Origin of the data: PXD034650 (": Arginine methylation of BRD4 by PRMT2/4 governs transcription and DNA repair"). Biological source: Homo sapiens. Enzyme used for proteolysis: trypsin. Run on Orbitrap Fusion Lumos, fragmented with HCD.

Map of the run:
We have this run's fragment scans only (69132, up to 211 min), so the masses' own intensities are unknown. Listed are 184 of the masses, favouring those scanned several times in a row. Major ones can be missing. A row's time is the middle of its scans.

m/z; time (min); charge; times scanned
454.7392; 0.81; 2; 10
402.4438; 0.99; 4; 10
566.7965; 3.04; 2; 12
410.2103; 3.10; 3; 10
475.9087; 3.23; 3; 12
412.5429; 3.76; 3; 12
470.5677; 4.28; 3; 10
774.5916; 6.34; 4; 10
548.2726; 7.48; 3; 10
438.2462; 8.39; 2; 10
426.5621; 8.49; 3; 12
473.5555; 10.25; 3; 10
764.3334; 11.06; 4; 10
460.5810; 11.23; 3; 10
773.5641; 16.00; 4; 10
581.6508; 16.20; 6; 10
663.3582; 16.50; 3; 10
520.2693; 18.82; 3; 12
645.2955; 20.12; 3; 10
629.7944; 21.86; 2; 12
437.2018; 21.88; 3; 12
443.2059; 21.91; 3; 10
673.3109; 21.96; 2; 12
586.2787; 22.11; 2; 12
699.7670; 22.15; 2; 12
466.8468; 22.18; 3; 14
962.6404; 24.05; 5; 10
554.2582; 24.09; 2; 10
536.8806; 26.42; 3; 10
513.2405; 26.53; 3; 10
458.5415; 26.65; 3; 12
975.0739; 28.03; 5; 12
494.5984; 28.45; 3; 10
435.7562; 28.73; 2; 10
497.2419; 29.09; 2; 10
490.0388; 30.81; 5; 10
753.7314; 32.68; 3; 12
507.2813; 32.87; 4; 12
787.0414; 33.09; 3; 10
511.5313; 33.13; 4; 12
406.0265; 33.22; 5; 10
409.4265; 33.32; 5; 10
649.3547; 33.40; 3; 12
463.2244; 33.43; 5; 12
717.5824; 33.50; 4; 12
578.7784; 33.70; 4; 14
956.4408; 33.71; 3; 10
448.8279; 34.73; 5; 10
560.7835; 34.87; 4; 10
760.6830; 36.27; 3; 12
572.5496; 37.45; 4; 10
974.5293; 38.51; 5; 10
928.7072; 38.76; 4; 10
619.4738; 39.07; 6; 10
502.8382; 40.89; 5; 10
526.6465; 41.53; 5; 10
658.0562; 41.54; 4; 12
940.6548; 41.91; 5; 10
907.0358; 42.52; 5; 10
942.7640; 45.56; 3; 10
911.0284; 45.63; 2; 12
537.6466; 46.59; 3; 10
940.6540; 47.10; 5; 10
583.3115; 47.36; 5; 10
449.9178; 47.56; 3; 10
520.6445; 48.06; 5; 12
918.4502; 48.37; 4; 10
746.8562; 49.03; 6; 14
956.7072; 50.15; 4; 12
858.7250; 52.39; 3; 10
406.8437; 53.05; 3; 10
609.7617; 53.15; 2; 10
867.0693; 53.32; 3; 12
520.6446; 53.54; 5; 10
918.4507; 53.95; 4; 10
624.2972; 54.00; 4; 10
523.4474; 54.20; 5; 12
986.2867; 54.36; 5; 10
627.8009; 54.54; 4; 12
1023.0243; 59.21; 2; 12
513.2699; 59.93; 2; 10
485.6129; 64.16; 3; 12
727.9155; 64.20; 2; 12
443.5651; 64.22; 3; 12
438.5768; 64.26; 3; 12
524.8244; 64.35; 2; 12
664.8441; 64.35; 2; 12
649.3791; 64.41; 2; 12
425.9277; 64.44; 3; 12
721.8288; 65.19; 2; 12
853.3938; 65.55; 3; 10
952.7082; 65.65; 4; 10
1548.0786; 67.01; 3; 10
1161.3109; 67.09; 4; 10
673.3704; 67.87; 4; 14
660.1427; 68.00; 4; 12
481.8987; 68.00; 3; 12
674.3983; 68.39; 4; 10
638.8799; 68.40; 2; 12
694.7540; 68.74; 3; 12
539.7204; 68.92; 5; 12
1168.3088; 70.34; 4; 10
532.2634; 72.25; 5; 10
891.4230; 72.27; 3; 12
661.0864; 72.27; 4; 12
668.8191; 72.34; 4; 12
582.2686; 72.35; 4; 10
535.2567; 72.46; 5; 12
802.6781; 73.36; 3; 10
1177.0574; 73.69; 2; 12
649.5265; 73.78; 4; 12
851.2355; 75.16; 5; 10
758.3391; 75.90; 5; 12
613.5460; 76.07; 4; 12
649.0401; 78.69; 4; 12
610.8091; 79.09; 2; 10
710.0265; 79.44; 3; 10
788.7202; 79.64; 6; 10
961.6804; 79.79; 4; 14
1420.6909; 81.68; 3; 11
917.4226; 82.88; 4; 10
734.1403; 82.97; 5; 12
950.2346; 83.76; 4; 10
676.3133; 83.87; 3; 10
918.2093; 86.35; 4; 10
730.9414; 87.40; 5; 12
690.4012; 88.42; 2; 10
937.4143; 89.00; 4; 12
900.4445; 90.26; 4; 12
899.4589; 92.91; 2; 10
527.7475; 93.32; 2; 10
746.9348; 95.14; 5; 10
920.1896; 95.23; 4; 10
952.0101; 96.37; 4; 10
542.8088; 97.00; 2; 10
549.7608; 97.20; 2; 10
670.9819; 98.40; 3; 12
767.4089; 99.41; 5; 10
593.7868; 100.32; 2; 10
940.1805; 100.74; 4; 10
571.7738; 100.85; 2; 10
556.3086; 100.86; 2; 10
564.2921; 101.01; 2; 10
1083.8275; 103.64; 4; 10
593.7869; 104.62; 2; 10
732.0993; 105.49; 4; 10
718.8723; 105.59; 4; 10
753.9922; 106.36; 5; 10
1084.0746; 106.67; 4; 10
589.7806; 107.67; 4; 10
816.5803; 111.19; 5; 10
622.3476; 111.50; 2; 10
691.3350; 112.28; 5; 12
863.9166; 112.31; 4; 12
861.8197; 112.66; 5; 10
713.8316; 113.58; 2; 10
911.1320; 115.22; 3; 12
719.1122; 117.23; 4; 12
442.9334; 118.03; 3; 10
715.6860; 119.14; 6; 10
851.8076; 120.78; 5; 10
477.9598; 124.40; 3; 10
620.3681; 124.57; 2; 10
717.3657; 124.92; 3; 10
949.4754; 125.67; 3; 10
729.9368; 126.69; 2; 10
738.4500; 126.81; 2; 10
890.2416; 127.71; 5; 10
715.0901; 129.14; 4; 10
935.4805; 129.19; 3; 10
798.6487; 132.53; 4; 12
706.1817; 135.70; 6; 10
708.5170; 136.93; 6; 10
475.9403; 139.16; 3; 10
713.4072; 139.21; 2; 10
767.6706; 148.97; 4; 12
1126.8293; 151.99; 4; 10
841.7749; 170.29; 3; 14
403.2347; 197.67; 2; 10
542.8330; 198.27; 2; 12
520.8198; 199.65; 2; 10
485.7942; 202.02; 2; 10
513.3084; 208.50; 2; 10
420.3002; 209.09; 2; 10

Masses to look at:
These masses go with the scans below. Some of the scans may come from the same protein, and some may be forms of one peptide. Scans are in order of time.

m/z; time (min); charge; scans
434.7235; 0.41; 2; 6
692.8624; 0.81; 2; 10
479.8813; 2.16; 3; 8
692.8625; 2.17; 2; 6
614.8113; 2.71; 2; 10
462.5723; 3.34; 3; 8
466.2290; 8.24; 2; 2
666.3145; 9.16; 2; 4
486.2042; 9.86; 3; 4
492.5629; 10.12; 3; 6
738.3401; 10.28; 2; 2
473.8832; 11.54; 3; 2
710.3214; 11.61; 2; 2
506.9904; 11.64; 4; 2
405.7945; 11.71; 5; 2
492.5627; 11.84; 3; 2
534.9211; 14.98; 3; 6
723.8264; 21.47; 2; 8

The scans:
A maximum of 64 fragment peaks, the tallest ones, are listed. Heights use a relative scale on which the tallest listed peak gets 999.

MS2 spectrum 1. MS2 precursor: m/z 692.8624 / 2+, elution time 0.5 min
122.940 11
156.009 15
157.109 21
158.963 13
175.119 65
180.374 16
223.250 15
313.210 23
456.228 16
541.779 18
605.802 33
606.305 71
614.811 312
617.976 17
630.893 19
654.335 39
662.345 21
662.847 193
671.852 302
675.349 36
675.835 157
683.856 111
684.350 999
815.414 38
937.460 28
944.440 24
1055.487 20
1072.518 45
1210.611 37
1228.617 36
Proposed sequence: RRQEQQQQQR
Confidence: 0.99
Explained peaks: y1 = 175.119, y6 = 815.414, y8 = 1072.518, y9 = 1228.617, y9^2 = 614.811, b2 = 313.210, b8^2 = 541.779, b9 = 1210.611, b9^2 = 605.802, y1-H2O = 157.109, y8-NH3 = 1055.487, y9-NH3^2 = 606.305, b7-NH3 = 937.460, precursor-H2O^2 = 683.856, precursor-NH3^2 = 684.350

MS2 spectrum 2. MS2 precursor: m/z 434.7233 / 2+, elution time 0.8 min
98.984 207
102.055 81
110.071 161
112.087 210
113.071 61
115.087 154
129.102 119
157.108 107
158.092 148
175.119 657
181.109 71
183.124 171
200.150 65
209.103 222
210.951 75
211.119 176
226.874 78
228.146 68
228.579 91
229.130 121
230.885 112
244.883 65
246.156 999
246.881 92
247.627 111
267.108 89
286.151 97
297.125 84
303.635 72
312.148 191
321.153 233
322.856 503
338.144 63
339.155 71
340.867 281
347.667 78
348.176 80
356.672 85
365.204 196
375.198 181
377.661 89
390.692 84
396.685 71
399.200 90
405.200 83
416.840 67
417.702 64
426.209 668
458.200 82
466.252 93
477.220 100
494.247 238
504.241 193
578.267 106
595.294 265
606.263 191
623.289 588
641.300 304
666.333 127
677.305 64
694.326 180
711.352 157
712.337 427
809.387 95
Proposed sequence: RAHEEAR
Confidence: 0.99
Explained peaks: y1 = 175.119, y2 = 246.156, y3 = 375.198, y4 = 504.241, y5 = 641.300, y5^2 = 321.153, y6 = 712.337, y6^2 = 356.672, b2 = 228.146, b3 = 365.204, b4 = 494.247, b4^2 = 247.627, b5 = 623.289, b5^2 = 312.148, b6 = 694.326, b6^2 = 347.667, y1-H2O = 157.108, y1-NH3 = 158.092, y2-NH3 = 229.130, b2-NH3 = 211.119, b3-NH3 = 348.176, b4-NH3 = 477.220, b5-NH3 = 606.263, b5-NH3^2 = 303.635, b6-NH3 = 677.305, b6-NH3^2 = 339.155, a2 = 200.150, a4 = 466.252, a5 = 595.294, a6 = 666.333, precursor-NH3^2 = 426.209, internal AH-CO = 181.109, internal AH = 209.103, internal HE = 267.108, internal AHE = 338.144, Imm-E = 102.055, Imm-H = 110.071, Imm-R-NH3 = 112.087

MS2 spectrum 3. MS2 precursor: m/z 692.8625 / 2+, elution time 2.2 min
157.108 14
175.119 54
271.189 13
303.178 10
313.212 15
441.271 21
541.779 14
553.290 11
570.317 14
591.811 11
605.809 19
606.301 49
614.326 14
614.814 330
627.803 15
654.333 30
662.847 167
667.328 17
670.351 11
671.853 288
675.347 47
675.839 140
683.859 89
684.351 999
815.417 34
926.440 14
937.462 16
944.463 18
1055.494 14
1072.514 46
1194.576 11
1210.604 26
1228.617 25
The same precursor as scan 1, but 2 min later. Recurring here: that scan's b8^2, b9, b9^2, y1, y6, y8, y9 and y9^2.
Proposed sequence: RRQEQQQQQR
Confidence: 0.99
Explained peaks: y1 = 175.119, y2 = 303.178, y6 = 815.417, y7 = 944.463, y8 = 1072.514, y9 = 1228.617, y9^2 = 614.814, b2 = 313.212, b3 = 441.271, b4 = 570.317, b8^2 = 541.779, b9 = 1210.604, b9^2 = 605.809, y1-H2O = 157.108, y7-H2O = 926.440, y8-NH3 = 1055.494, y9-NH3^2 = 606.301, b4-NH3 = 553.290, b7-NH3 = 937.462, precursor-H2O^2 = 683.859, precursor-NH3^2 = 684.351

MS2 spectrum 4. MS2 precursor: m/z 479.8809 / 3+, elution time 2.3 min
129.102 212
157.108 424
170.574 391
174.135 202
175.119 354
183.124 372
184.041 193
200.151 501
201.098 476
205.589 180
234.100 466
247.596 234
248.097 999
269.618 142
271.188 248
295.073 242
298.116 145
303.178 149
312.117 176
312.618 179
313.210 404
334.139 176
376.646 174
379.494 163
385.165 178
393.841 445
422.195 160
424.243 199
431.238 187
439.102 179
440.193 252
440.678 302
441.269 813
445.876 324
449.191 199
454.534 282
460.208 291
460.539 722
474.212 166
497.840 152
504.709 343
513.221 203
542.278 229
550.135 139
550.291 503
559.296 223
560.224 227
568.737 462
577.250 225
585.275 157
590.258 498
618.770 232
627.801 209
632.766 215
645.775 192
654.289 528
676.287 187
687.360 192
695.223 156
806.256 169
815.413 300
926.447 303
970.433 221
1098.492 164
Compared with scan 3, the neutral mass is about 52.91 Da heavier. Shared peaks include scan 3's b2, b3, y1, y2 and y6.
Proposed sequence: RRQEQQQQQR, carrying an iron(III) ion in place of three protons (+52.911 Da) at an undetermined site
Confidence: 0.90
Explained peaks: y1 = 175.119, y2 = 303.178, y3 = 431.238, y4 = 559.296, y5 = 687.360, y6 = 815.413, b2 = 313.210, b2^2 = 157.108, b3 = 441.269, b4^2 = 312.117, b3-NH3 = 424.243, precursor-NH3^3 = 474.212

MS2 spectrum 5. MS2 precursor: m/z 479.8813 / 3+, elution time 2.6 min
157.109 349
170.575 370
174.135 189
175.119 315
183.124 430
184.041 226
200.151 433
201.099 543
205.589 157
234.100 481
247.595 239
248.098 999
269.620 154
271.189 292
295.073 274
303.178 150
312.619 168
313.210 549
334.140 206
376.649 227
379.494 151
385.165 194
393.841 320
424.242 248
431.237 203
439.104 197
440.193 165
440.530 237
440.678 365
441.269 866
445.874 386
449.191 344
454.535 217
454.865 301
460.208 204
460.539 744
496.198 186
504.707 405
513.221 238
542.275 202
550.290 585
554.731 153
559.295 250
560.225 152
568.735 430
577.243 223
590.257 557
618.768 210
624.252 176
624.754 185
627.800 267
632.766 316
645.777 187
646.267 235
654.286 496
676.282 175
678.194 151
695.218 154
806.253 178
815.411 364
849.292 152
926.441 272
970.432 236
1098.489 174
Same precursor as scan 4 and at about the same time. The peaks in common include scan 4's b2, b2^2, b3, y1, y2, y3, y4 and y6.
Proposed sequence: RRQEQQQQQR, carrying an iron(III) ion in place of three protons (+52.911 Da) at an undetermined site
Confidence: 0.90
Explained peaks: y1 = 175.119, y2 = 303.178, y3 = 431.237, y4 = 559.295, y6 = 815.411, b2 = 313.210, b2^2 = 157.109, b3 = 441.269, y4-NH3 = 542.275, b3-NH3 = 424.242

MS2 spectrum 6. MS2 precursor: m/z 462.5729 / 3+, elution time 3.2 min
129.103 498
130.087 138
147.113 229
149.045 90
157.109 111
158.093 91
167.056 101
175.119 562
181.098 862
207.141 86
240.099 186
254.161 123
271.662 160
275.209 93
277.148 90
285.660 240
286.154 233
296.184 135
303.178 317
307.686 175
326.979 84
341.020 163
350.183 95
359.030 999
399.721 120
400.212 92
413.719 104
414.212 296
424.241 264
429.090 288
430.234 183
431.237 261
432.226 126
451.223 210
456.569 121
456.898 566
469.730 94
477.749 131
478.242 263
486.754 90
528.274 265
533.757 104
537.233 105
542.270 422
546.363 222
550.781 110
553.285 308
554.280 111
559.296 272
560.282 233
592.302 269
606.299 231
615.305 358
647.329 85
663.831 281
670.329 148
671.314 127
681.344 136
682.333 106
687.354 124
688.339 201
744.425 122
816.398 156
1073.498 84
Against scan 3, this peptide measures about 0.99 Da heavier. Recurring here: scan 3's y1 and y2. Moved by the same mass, divided by the ion's charge: that scan's b8^2 to 542.270, b9^2 to 606.299, y6 to 816.398, y8 to 1073.498, y9^2 to 615.305.
Proposed sequence: RRQEQQQ[Deamidated]QQR
Confidence: 0.60
Next best: RRQEQQQQ[Deamidated]QR [0.25]; RRQEQ[Deamidated]QQQQR [0.10]
These differ only in where the modification sits.
Explained peaks under the best match: y1 = 175.119, y2 = 303.178, y3 = 431.237, y4 = 560.282, y5 = 688.339, y6 = 816.398, y8 = 1073.498, y9^2 = 615.305, b2^2 = 157.109, b4^2 = 285.660, b6^2 = 413.719, b7^2 = 478.242, b8^2 = 542.270, b9^2 = 606.299, y1-NH3 = 158.093, y2-NH3 = 286.154, y3-NH3 = 414.212, y5-NH3 = 671.314, b2-NH3 = 296.184, b3-NH3 = 424.241, b4-NH3 = 553.285, b4-NH3^2 = 277.148, b5-NH3 = 681.344, b7-NH3^2 = 469.730, b8-NH3^2 = 533.757, precursor-H2O^3 = 456.569, precursor-NH3^3 = 456.898

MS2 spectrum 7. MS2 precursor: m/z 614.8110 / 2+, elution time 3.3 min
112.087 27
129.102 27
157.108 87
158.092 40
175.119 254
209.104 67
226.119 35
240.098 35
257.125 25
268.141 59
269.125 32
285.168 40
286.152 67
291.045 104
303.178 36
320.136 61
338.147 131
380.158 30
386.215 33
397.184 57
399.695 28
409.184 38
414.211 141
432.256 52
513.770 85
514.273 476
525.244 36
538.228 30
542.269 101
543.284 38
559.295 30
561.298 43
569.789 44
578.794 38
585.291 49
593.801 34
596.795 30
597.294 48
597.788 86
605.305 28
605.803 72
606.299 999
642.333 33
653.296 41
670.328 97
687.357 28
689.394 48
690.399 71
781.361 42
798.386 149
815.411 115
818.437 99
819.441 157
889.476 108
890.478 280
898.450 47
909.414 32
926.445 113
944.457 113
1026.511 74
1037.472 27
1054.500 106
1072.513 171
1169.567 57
Against scan 1, this peptide measures about 156.10 Da lighter. Shared peaks include that scan's y1, y6 and y8. Moved by the same mass: scan 1's b9 to 1054.500 (b8 here).
Proposed sequence: RQEQQQQQR
Confidence: 0.99
Explained peaks: y1 = 175.119, y2 = 303.178, y4 = 559.295, y5 = 687.357, y6 = 815.411, y7 = 944.457, y8 = 1072.513, b2 = 285.168, b3 = 414.211, b4 = 542.269, b5 = 670.328, b6 = 798.386, b6^2 = 399.695, b7 = 926.445, b8 = 1054.500, y1-H2O = 157.108, y1-NH3 = 158.092, y2-NH3 = 286.152, b2-NH3 = 268.141, b3-NH3 = 397.184, b4-NH3 = 525.244, b5-NH3 = 653.296, b6-NH3 = 781.361, b7-NH3 = 909.414, b8-NH3 = 1037.472, a3 = 386.215, a4 = 514.273, a5 = 642.333, a7 = 898.450, a8 = 1026.511, precursor-H2O^2 = 605.803, precursor-NH3^2 = 606.299, internal QQ = 257.125, Imm-R-NH3 = 112.087

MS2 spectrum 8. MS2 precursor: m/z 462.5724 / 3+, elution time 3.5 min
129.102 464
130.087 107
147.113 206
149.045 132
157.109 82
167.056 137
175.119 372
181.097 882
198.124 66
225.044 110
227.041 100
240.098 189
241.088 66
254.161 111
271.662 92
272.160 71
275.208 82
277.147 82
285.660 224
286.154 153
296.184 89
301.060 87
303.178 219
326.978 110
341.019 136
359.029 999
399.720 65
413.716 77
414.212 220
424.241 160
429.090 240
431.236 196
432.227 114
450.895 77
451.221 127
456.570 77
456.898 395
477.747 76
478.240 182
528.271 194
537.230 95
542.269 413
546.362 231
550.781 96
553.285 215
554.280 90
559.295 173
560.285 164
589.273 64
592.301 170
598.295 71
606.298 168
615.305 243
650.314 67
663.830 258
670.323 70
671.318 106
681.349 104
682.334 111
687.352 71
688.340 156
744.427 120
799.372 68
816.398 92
Compared with scan 3, this peptide measures about 0.98 Da heavier. Shared peaks include that scan's y1 and y2. Moved by the same mass, divided by the ion's charge: that scan's b8^2 to 542.269, b9^2 to 606.298, y6 to 816.398, y9^2 to 615.305.
Proposed sequence: RRQEQQQ[Deamidated]QQR
Confidence: 0.70
Next best: RRQEQQ[Deamidated]QQQR [0.15]; RRQEQQQQ[Deamidated]QR [0.10]
These differ only in where the modification sits.
Explained peaks under the best match: y1 = 175.119, y2 = 303.178, y3 = 431.236, y4 = 560.285, y5 = 688.340, y6 = 816.398, y9^2 = 615.305, b2^2 = 157.109, b4^2 = 285.660, b6^2 = 413.716, b7^2 = 478.240, b8^2 = 542.269, b9^2 = 606.298, y2-NH3 = 286.154, y3-NH3 = 414.212, y5-NH3 = 671.318, y6-NH3 = 799.372, b2-NH3 = 296.184, b3-NH3 = 424.241, b4-NH3 = 553.285, b4-NH3^2 = 277.147, b5-NH3 = 681.349, precursor-H2O^3 = 456.570, precursor-NH3^3 = 456.898

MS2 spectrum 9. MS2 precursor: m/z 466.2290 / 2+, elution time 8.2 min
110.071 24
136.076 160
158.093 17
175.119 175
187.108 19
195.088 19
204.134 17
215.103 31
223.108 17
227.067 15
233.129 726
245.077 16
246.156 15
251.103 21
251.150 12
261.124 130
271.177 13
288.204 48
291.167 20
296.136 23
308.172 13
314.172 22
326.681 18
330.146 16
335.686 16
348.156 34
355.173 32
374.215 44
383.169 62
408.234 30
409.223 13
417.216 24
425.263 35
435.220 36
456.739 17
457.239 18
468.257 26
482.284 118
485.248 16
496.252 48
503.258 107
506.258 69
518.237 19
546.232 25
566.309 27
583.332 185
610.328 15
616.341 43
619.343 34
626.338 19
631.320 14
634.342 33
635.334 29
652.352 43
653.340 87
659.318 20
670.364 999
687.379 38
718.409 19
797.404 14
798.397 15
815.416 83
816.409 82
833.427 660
Proposed sequence: EDALEQAR
Confidence: 0.95
Explained peaks: y1 = 175.119, y2 = 246.156, y3 = 374.215, y4 = 503.258, y5 = 616.341, y6 = 687.379, b2 = 245.077, y1-NH3 = 158.093, y4-H2O = 485.248, b2-H2O = 227.067, internal ALE = 314.172

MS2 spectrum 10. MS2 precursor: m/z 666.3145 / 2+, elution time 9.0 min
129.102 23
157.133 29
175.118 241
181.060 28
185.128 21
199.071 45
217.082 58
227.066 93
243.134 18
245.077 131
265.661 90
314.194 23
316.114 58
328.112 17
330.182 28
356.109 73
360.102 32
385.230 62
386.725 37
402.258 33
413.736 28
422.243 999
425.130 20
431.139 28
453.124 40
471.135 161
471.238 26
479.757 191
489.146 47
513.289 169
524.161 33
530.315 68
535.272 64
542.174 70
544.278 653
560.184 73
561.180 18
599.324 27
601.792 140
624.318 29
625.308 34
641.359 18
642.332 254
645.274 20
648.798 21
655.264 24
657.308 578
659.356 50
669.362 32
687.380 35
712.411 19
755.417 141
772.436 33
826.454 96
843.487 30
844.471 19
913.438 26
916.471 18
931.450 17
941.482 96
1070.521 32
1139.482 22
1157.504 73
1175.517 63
Proposed sequence: EDEDALEQARR
Confidence: 0.99
Explained peaks: y1 = 175.118, y3 = 402.258, y4 = 530.315, y5 = 659.356, y5^2 = 330.182, y6 = 772.436, y6^2 = 386.725, y7 = 843.487, y7^2 = 422.243, y8^2 = 479.757, y9^2 = 544.278, y10^2 = 601.792, b2 = 245.077, b4 = 489.146, b5 = 560.184, b10 = 1157.504, y2-NH3 = 314.194, y3-NH3 = 385.230, y4-NH3 = 513.289, y5-NH3 = 642.332, y6-NH3 = 755.417, y7-NH3 = 826.454, y8-NH3 = 941.482, y9-NH3 = 1070.521, y9-H2O^2 = 535.272, b2-H2O = 227.066, b3-H2O = 356.109, b4-H2O = 471.135, b5-H2O = 542.174, a2 = 217.082, precursor-H2O^2 = 657.308, internal AL-CO = 157.133, internal AL = 185.128, internal LE = 243.134, internal EDA = 316.114, internal DED = 360.102, internal DEDA = 431.139

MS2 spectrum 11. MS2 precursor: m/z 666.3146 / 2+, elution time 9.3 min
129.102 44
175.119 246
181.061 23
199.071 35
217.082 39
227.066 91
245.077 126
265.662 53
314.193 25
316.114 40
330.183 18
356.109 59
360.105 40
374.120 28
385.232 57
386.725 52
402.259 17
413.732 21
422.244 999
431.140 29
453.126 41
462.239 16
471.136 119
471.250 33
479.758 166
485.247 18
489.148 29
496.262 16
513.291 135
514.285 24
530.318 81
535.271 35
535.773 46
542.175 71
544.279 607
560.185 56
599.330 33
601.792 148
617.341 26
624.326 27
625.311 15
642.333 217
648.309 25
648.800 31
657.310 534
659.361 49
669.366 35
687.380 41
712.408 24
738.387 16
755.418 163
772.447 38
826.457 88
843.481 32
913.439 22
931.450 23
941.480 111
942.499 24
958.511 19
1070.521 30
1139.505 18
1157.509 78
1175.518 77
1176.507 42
The same precursor as scan 10 and at about the same time. Shared peaks include that scan's y5^2, y6, y6^2, y7, y7^2, y8^2, y9^2 and y10^2.
Proposed sequence: EDEDALEQARR
Confidence: 0.99
Explained peaks: y1 = 175.119, y3 = 402.259, y4 = 530.318, y5 = 659.361, y5^2 = 330.183, y6 = 772.447, y6^2 = 386.725, y7 = 843.481, y7^2 = 422.244, y8 = 958.511, y8^2 = 479.758, y9^2 = 544.279, y10^2 = 601.792, b2 = 245.077, b3 = 374.120, b4 = 489.148, b5 = 560.185, b10 = 1157.509, y2-NH3 = 314.193, y3-NH3 = 385.232, y4-NH3 = 513.291, y5-NH3 = 642.333, y6-NH3 = 755.418, y7-NH3 = 826.457, y7-NH3^2 = 413.732, y8-NH3 = 941.480, y8-NH3^2 = 471.250, y9-NH3 = 1070.521, y9-H2O^2 = 535.271, y9-NH3^2 = 535.773, b2-H2O = 227.066, b3-H2O = 356.109, b4-H2O = 471.136, b5-H2O = 542.175, b10-H2O = 1139.505, a2 = 217.082, precursor-H2O^2 = 657.310, internal EDA = 316.114, internal DED = 360.105, internal DEDA = 431.140, internal EQAR = 485.247

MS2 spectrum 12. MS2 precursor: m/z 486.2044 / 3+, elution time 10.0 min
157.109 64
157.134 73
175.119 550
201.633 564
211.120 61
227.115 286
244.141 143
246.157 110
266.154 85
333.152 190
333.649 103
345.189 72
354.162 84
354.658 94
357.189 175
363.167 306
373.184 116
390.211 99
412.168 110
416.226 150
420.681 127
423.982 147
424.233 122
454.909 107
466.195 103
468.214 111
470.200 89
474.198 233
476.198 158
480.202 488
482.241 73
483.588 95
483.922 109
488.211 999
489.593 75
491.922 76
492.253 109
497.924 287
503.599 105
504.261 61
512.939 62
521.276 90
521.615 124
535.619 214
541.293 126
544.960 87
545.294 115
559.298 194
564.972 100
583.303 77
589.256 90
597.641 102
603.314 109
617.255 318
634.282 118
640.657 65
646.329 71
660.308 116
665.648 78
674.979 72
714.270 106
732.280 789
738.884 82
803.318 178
Proposed sequence: SREDEDALEQAR and a calcium ion in place of two protons (+37.947 Da), position not fixed by the fragments
Confidence: 0.90
Explained peaks: y1 = 175.119, y2 = 246.157, y6^2 = 363.167, y7^2 = 420.681, b2 = 244.141, b3 = 373.184, b4 = 488.211, b5 = 617.255, b6 = 732.280, b7 = 803.318, y1-H2O = 157.109, y3-NH3 = 357.189, y6-H2O^2 = 354.162, y6-NH3^2 = 354.658, y7-NH3^2 = 412.168, y8-H2O^2 = 476.198, b2-NH3 = 227.115, b4-H2O = 470.200, b6-H2O = 714.270, a3 = 345.189, a5 = 589.256, precursor-H2O^3 = 480.202

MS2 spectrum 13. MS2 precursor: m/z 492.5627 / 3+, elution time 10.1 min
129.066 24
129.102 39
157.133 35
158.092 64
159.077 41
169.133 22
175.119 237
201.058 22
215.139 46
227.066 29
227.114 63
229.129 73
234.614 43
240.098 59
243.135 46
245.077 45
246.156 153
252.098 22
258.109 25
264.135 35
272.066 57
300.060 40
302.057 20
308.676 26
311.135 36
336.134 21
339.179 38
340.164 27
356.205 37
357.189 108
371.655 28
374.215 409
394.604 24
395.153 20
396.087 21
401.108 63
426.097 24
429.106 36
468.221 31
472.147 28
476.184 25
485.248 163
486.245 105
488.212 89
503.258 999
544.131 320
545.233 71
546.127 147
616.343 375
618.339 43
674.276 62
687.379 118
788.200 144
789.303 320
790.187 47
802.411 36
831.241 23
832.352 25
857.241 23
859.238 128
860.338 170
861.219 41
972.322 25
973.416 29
Proposed sequence: SRED[Carbamidomethyl]EDALEQAR
Confidence: 0.25
Next best: SRE[Carbamidomethyl]DEDALEQAR [0.20]; SREDE[Carbamidomethyl]DALEQAR [0.20]; [Carbamidomethyl]-SREDEDALEQAR [0.10]
These differ only in where the modification sits.
Explained peaks under the best match: y1 = 175.119, y2 = 246.156, y3 = 374.215, y4 = 503.258, y5 = 616.343, y5^2 = 308.676, y6 = 687.379, y7 = 802.411, b4 = 545.233, b5 = 674.276, b6 = 789.303, b6^2 = 395.153, b7 = 860.338, b8 = 973.416, y1-NH3 = 158.092, y2-NH3 = 229.129, y3-H2O = 356.205, y3-NH3 = 357.189, y4-H2O = 485.248, b2-NH3 = 227.114, internal LE-CO = 215.139, internal ED-H2O = 227.066, internal EQ-H2O = 240.098, internal LE = 243.135, internal ED = 245.077, internal EQ = 258.109

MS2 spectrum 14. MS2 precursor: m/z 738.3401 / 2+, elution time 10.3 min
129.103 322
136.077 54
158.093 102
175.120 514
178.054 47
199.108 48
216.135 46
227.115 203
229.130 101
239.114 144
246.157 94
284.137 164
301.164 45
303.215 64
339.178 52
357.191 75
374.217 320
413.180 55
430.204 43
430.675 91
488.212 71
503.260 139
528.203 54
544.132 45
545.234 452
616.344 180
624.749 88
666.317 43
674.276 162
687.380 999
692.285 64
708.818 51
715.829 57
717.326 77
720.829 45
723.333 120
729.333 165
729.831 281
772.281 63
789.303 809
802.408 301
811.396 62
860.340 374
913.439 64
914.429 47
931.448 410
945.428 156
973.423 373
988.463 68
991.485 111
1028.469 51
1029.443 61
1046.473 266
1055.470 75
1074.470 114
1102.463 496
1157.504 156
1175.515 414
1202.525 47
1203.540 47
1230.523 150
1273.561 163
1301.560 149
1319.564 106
Relative to scan 9, this peptide measures about 544.22 Da heavier. The peaks in common include scan 9's y1, y2, y3, y4, y5 and y6. Moved by the same mass: scan 9's b2 to 789.303 (b6 here).
Proposed sequence: [Carbamidomethyl]-SREDEDALEQAR
Confidence: 0.90
Explained peaks: y1 = 175.120, y2 = 246.157, y3 = 374.217, y4 = 503.260, y5 = 616.344, y6 = 687.380, y7 = 802.408, y8 = 931.448, y9 = 1046.473, y10 = 1175.515, y11^2 = 666.317, b2 = 301.164, b3 = 430.204, b4 = 545.234, b5 = 674.276, b6 = 789.303, b7 = 860.340, b7^2 = 430.675, b8 = 973.423, b9 = 1102.463, b10 = 1230.523, b11 = 1301.560, y1-NH3 = 158.093, y2-NH3 = 229.130, y3-NH3 = 357.191, y8-H2O = 913.439, y8-NH3 = 914.429, y9-H2O = 1028.469, y9-NH3 = 1029.443, y10-H2O = 1157.504, b2-NH3 = 284.137, b3-NH3 = 413.180, b4-NH3 = 528.203, b6-NH3 = 772.281, a8 = 945.428, a9 = 1074.470, a10 = 1202.525, a11 = 1273.561, precursor-H2O^2 = 729.333, precursor-NH3^2 = 729.831

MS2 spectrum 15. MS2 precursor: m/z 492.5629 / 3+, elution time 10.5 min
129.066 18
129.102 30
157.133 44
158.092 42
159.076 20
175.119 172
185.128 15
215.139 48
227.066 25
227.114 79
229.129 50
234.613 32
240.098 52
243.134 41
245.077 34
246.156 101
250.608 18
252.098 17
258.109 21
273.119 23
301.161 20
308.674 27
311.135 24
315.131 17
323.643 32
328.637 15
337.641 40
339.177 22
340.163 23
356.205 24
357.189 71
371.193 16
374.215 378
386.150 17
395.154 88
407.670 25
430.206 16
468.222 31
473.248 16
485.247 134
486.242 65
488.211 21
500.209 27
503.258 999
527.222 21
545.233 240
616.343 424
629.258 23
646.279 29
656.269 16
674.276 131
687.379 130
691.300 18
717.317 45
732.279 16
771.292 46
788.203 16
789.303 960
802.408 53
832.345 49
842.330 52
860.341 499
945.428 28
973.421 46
The same neutral mass as scan 14, at another charge and at about the same time. The peaks in common include that scan's b8, y1, y2, y3, y4, y5, y6 and y7.
Proposed sequence: [Carbamidomethyl]-SREDEDALEQAR
Confidence: 0.75
Explained peaks: y1 = 175.119, y2 = 246.156, y3 = 374.215, y4 = 503.258, y5 = 616.343, y5^2 = 308.674, y6 = 687.379, y7 = 802.408, b2 = 301.161, b3 = 430.206, b4 = 545.233, b4^2 = 273.119, b5 = 674.276, b5^2 = 337.641, b6 = 789.303, b6^2 = 395.154, b7 = 860.341, b8 = 973.421, y1-NH3 = 158.092, y2-NH3 = 229.129, y3-H2O = 356.205, y3-NH3 = 357.189, y4-H2O = 485.247, b4-H2O = 527.222, b5-H2O = 656.269, b5-H2O^2 = 328.637, b6-H2O = 771.292, b6-H2O^2 = 386.150, b7-H2O = 842.330, a5 = 646.279, a7 = 832.345, a8 = 945.428, internal AL-CO = 157.133, internal AL = 185.128, internal LE-CO = 215.139, internal ED-H2O = 227.066, internal EQ-H2O = 240.098, internal LE = 243.134, internal ED = 245.077, internal EQ = 258.109, internal LEQ = 371.193

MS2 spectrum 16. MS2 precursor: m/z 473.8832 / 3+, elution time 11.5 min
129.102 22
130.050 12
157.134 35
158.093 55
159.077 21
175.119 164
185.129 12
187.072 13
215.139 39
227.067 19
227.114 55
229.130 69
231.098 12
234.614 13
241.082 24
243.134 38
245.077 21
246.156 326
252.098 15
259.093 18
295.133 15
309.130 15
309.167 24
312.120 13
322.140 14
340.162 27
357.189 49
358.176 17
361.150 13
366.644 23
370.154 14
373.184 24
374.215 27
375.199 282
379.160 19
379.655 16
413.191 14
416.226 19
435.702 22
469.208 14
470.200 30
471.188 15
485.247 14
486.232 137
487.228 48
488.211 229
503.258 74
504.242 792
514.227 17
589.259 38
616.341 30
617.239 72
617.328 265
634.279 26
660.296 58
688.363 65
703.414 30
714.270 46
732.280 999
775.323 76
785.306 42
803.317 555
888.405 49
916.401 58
Against scan 12, the neutral mass is about 36.96 Da lighter. Shared peaks include that scan's b3, b4, b6, b7, y1 and y2.
Proposed sequence: SREDEDALEQ[Deamidated]AR
Confidence: 0.99
Explained peaks: y1 = 175.119, y2 = 246.156, y3 = 375.199, y4 = 504.242, y5 = 617.328, y5^2 = 309.167, y6 = 688.363, b3 = 373.184, b4 = 488.211, b5^2 = 309.130, b6 = 732.280, b6^2 = 366.644, b7 = 803.317, b8 = 916.401, y1-NH3 = 158.093, y2-NH3 = 229.130, y3-H2O = 357.189, y3-NH3 = 358.176, y4-H2O = 486.232, b2-NH3 = 227.114, b4-H2O = 470.200, b4-NH3 = 471.188, b6-H2O = 714.270, b7-H2O = 785.306, a7 = 775.323, a8 = 888.405, internal AL-CO = 157.134, internal DA-CO = 159.077, internal AL = 185.129, internal DA = 187.072, internal LE-CO = 215.139, internal ED-H2O = 227.067, internal EQ[Deamidated]-CO = 231.098, internal EQ[Deamidated]-H2O = 241.082, internal LE = 243.134, internal ED = 245.077, internal EQ[Deamidated] = 259.093

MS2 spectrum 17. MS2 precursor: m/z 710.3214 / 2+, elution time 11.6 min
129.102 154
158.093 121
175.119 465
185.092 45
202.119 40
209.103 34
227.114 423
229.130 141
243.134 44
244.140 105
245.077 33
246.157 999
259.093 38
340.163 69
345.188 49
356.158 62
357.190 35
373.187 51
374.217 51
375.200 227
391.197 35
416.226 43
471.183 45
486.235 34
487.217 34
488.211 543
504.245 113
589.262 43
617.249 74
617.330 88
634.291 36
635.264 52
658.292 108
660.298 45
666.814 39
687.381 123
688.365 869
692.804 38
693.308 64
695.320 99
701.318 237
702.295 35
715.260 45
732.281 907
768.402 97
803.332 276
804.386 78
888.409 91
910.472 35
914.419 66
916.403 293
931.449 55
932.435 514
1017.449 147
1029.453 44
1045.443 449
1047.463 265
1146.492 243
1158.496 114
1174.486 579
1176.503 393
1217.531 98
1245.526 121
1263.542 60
The same neutral mass as scan 16, in a different charge state and at about the same time. Shared peaks include scan 16's b6, b8, y1, y2, y3, y4, y5 and y6.
Proposed sequence: SREDEDALEQ[Deamidated]AR
Confidence: 0.99
Explained peaks: y1 = 175.119, y2 = 246.157, y3 = 375.200, y4 = 504.245, y5 = 617.330, y6 = 688.365, y8 = 932.435, y9 = 1047.463, y10 = 1176.503, y11^2 = 666.814, b2 = 244.140, b3 = 373.187, b4 = 488.211, b5 = 617.249, b6 = 732.281, b8 = 916.403, b9 = 1045.443, b10 = 1174.486, b11 = 1245.526, y1-NH3 = 158.093, y2-NH3 = 229.130, y3-H2O = 357.190, y4-H2O = 486.235, y4-NH3 = 487.217, y8-H2O = 914.419, y9-H2O = 1029.453, y10-H2O = 1158.496, y11-NH3^2 = 658.292, b2-NH3 = 227.114, b3-NH3 = 356.158, b4-NH3 = 471.183, b6-NH3 = 715.260, a3 = 345.188, a5 = 589.262, a8 = 888.409, a9 = 1017.449, a10 = 1146.492, a11 = 1217.531, precursor-H2O^2 = 701.318, internal LE = 243.134, internal ED = 245.077, internal EQ[Deamidated] = 259.093

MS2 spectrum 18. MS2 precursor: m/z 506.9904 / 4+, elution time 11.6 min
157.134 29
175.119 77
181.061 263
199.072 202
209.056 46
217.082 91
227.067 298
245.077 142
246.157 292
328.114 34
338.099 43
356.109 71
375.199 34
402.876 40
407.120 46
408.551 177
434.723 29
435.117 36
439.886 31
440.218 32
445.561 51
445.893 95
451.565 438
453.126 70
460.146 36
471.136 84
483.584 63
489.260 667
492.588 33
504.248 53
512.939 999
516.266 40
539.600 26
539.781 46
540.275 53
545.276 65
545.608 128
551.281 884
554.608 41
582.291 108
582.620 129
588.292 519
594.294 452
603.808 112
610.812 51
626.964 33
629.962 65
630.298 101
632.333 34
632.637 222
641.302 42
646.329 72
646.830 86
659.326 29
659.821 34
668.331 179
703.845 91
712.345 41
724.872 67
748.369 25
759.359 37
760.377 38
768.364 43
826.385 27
Compared with scan 9, this peptide measures about 1093.49 Da heavier. Shared peaks include that scan's b2, y1 and y2.
Proposed sequence: EDEDALEQARRAHEEAR
Confidence: 0.99
Explained peaks: y1 = 175.119, y2 = 246.157, y3 = 375.199, y5 = 641.302, y6 = 712.345, y7^2 = 434.723, y10^3 = 408.551, y11^3 = 451.565, y12^3 = 489.260, y13^3 = 512.939, y14^3 = 551.281, y15^3 = 594.294, y16^3 = 632.637, b2 = 245.077, y9-NH3^2 = 539.781, y10-NH3^2 = 603.808, y11-NH3^2 = 668.331, y12-NH3^2 = 724.872, b2-H2O = 227.067, b3-H2O = 356.109, b4-H2O = 471.136, a2 = 217.082

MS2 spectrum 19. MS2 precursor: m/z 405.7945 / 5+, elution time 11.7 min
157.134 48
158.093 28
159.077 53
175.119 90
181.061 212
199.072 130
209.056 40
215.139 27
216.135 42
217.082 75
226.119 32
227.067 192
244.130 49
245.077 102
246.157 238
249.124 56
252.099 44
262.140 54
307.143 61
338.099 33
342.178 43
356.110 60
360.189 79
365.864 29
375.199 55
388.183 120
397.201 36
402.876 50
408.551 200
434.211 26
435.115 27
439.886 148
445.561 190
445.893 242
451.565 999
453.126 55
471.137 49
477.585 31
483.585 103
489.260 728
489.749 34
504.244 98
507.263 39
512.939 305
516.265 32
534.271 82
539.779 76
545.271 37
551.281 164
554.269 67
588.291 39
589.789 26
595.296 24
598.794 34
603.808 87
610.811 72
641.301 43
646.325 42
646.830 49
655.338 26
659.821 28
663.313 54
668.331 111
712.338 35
Same neutral mass as scan 18, in a different charge state and at about the same time. Shared peaks include scan 18's y3, y5, y6, y10^3, y11^3, y12^3, y13^3 and y14^3.
Proposed sequence: EDEDALEQARRAHEEAR
Confidence: 0.99
Explained peaks: y1 = 175.119, y2 = 246.157, y3 = 375.199, y4 = 504.244, y5 = 641.301, y6 = 712.338, y9^3 = 365.864, y10^3 = 408.551, y11^3 = 451.565, y12^3 = 489.260, y13^3 = 512.939, y14^3 = 551.281, b2 = 245.077, y1-NH3 = 158.093, y9-NH3^2 = 539.779, y10-NH3^2 = 603.808, y11-NH3^2 = 668.331, b2-H2O = 227.067, b3-H2O = 356.110, b4-H2O = 471.137, a2 = 217.082

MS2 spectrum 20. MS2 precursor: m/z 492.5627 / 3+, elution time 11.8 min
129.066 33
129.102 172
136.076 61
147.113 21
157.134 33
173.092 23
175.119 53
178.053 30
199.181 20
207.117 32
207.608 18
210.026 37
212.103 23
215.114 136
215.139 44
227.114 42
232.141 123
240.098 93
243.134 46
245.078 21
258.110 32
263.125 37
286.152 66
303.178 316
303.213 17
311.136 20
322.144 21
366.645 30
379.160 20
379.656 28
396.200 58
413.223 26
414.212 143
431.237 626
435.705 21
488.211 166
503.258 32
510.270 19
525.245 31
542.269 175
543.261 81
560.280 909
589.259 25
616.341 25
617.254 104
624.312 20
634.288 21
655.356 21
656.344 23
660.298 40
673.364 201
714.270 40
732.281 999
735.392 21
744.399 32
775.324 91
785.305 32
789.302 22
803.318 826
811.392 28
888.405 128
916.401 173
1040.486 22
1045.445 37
Proposed sequence: no reliable match

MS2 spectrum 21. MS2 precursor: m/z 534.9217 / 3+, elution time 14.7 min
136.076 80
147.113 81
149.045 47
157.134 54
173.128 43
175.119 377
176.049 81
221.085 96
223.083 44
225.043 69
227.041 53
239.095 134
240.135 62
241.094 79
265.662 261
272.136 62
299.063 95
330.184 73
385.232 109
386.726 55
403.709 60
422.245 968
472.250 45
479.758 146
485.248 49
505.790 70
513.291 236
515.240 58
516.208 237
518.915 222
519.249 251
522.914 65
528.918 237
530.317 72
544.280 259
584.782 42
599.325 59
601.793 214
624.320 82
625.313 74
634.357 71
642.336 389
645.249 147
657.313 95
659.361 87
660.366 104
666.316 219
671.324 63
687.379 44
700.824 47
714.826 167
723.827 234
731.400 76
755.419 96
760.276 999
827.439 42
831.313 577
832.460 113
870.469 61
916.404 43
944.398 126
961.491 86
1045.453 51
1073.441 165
Relative to scan 11, this peptide measures about 271.13 Da heavier. Recurring here: that scan's y4, y5, y5^2, y6^2, y7^2, y8^2, y9^2 and y10^2. Moved by the same mass: that scan's b2 to 516.208 (b4 here), b3 to 645.249 (b5 here), b4 to 760.276 (b6 here), b5 to 831.313 (b7 here).
Proposed sequence: S[Formyl]REDEDALEQARR
Confidence: 0.70
Next best: [Formyl]-SREDEDALEQARR [0.20]
These differ only in where the modification sits.
Explained peaks under the best match: y1 = 175.119, y4 = 530.317, y4^2 = 265.662, y5 = 659.361, y5^2 = 330.184, y6^2 = 386.726, y7^2 = 422.245, y8^2 = 479.758, y9^2 = 544.280, y10^2 = 601.793, y11^2 = 666.316, b2 = 272.136, b4 = 516.208, b5 = 645.249, b6 = 760.276, b7 = 831.313, b8 = 944.398, b9 = 1073.441, b12^2 = 714.826, y3-NH3 = 385.232, y4-NH3 = 513.291, y5-NH3 = 642.336, y6-NH3 = 755.419, y11-H2O^2 = 657.313, a8 = 916.404, a9 = 1045.453, precursor-H2O^3 = 528.918, internal EQAR = 485.248

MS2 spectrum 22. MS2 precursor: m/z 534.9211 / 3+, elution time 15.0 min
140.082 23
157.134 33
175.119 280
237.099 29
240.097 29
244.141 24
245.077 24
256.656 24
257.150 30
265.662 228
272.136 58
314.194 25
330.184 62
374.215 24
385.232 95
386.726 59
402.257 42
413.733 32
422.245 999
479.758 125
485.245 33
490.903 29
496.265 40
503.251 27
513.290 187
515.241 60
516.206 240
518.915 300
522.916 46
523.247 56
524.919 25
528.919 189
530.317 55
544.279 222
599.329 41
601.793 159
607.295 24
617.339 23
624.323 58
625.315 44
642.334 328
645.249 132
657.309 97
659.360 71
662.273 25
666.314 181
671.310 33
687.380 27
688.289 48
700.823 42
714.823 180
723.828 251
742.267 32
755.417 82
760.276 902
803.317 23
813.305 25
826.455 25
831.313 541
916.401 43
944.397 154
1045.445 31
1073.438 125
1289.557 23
Compared with scan 11, the neutral mass is about 271.13 Da heavier. The peaks in common include scan 11's y4, y5, y5^2, y6^2, y7^2, y8^2, y9^2 and y10^2. Moved by the same mass: that scan's b2 to 516.206 (b4 here), b3 to 645.249 (b5 here), b4 to 760.276 (b6 here), b5 to 831.313 (b7 here).
Proposed sequence: S[Formyl]REDEDALEQARR
Confidence: 0.55
Next best: [Formyl]-SREDEDALEQARR [0.30]
These differ only in where the modification sits.
Explained peaks under the best match: y1 = 175.119, y3 = 402.257, y4 = 530.317, y4^2 = 265.662, y5 = 659.360, y5^2 = 330.184, y6^2 = 386.726, y7^2 = 422.245, y8^2 = 479.758, y9^2 = 544.279, y10^2 = 601.793, y11^2 = 666.314, b2 = 272.136, b4 = 516.206, b5 = 645.249, b6 = 760.276, b7 = 831.313, b8 = 944.397, b9 = 1073.438, b12^2 = 714.823, y2-NH3 = 314.194, y3-NH3 = 385.232, y4-NH3 = 513.290, y4-NH3^2 = 257.150, y5-NH3 = 642.334, y6-NH3 = 755.417, y7-NH3 = 826.455, y7-NH3^2 = 413.733, y11-H2O^2 = 657.309, b6-H2O = 742.267, b7-H2O = 813.305, a2 = 244.141, a7 = 803.317, a8 = 916.401, a9 = 1045.445, precursor-H2O^3 = 528.919, internal ED = 245.077, internal EQAR = 485.245

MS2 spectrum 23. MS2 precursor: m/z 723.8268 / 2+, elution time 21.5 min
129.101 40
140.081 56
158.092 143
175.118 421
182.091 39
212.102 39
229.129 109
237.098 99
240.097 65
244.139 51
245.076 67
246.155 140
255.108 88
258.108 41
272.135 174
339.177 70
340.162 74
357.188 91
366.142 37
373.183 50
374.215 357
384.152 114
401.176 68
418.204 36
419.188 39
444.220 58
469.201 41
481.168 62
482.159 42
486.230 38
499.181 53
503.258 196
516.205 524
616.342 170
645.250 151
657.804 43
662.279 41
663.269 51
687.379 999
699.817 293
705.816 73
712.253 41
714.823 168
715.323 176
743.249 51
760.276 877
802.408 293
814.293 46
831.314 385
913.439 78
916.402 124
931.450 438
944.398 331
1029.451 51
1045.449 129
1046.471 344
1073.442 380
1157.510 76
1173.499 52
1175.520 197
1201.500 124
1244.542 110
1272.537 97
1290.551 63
Against scan 14, the neutral mass is about 29.03 Da lighter. Shared peaks include scan 14's y3, y4, y5, y6, y7, y8, y9 and y10. Moved by the same mass: scan 14's b2 to 272.135, b3 to 401.176, b4 to 516.205, b5 to 645.250, b6 to 760.276.
Proposed sequence: [Formyl]-SREDEDALEQAR
Confidence: 0.80
Next best: S[Formyl]REDEDALEQAR [0.10]
These differ only in where the modification sits.
Explained peaks under the best match: y1 = 175.118, y2 = 246.155, y3 = 374.215, y4 = 503.258, y5 = 616.342, y6 = 687.379, y7 = 802.408, y8 = 931.450, y9 = 1046.471, y10 = 1175.520, b2 = 272.135, b3 = 401.176, b4 = 516.205, b5 = 645.250, b6 = 760.276, b7 = 831.314, b8 = 944.398, b9 = 1073.442, b10 = 1201.500, b11 = 1272.537, y1-NH3 = 158.092, y2-NH3 = 229.129, y3-NH3 = 357.188, y4-NH3 = 486.230, y8-H2O = 913.439, y9-NH3 = 1029.451, y10-H2O = 1157.510, y11-NH3^2 = 657.804, b2-NH3 = 255.108, b3-NH3 = 384.152, b4-NH3 = 499.181, b6-NH3 = 743.249, b7-NH3 = 814.293, a2 = 244.139, a3 = 373.183, a8 = 916.402, a9 = 1045.449, a10 = 1173.499, a11 = 1244.542, precursor-H2O^2 = 714.823, internal EQ-H2O = 240.097, internal ED = 245.076, internal EQ = 258.108, precursor-H2O^2 isotope = 715.323

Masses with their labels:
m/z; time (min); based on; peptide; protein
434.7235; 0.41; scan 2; RAHEEAR; BRD4
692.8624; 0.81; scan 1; RRQEQQQQQR; BRD4
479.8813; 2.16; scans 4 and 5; RRQEQQQQQR, carrying an iron(III) ion in place of three protons (+52.911 Da) at an undetermined site; BRD4
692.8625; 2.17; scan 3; RRQEQQQQQR; BRD4
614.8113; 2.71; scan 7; RQEQQQQQR; BRD4
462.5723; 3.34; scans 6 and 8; RRQEQQQ[Deamidated]QQR (site uncertain); BRD4
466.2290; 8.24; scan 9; EDALEQAR; BRD4
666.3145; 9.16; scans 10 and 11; EDEDALEQARR; BRD4
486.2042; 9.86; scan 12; SREDEDALEQAR with a calcium ion in place of two protons (+37.947 Da) (unlocalised); BRD4
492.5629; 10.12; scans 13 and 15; [Carbamidomethyl]-SREDEDALEQAR (uncertain); BRD4, if the peptide is right
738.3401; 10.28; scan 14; [Carbamidomethyl]-SREDEDALEQAR; BRD4
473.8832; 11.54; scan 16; SREDEDALEQ[Deamidated]AR; BRD4
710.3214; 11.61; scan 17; SREDEDALEQ[Deamidated]AR; BRD4
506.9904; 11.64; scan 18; EDEDALEQARRAHEEAR; BRD4
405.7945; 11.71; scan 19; EDEDALEQARRAHEEAR; BRD4
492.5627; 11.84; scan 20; not assigned; -
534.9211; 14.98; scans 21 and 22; S[Formyl]REDEDALEQARR (site uncertain); BRD4
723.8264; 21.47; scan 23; [Formyl]-SREDEDALEQAR (site uncertain); BRD4

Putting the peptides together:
- Scans 1, 2, 3, 4, 5, 6, 7, 8, 9, 10, 11, 12, 14, 16, 17, 18, 19, 21, 22 and 23: 8 peptides of Bromodomain-containing protein 4 (BRD4, O60885). These scans cover residues 1262-1290 of its 1362 residues. Scans 13 and 15 may belong here too.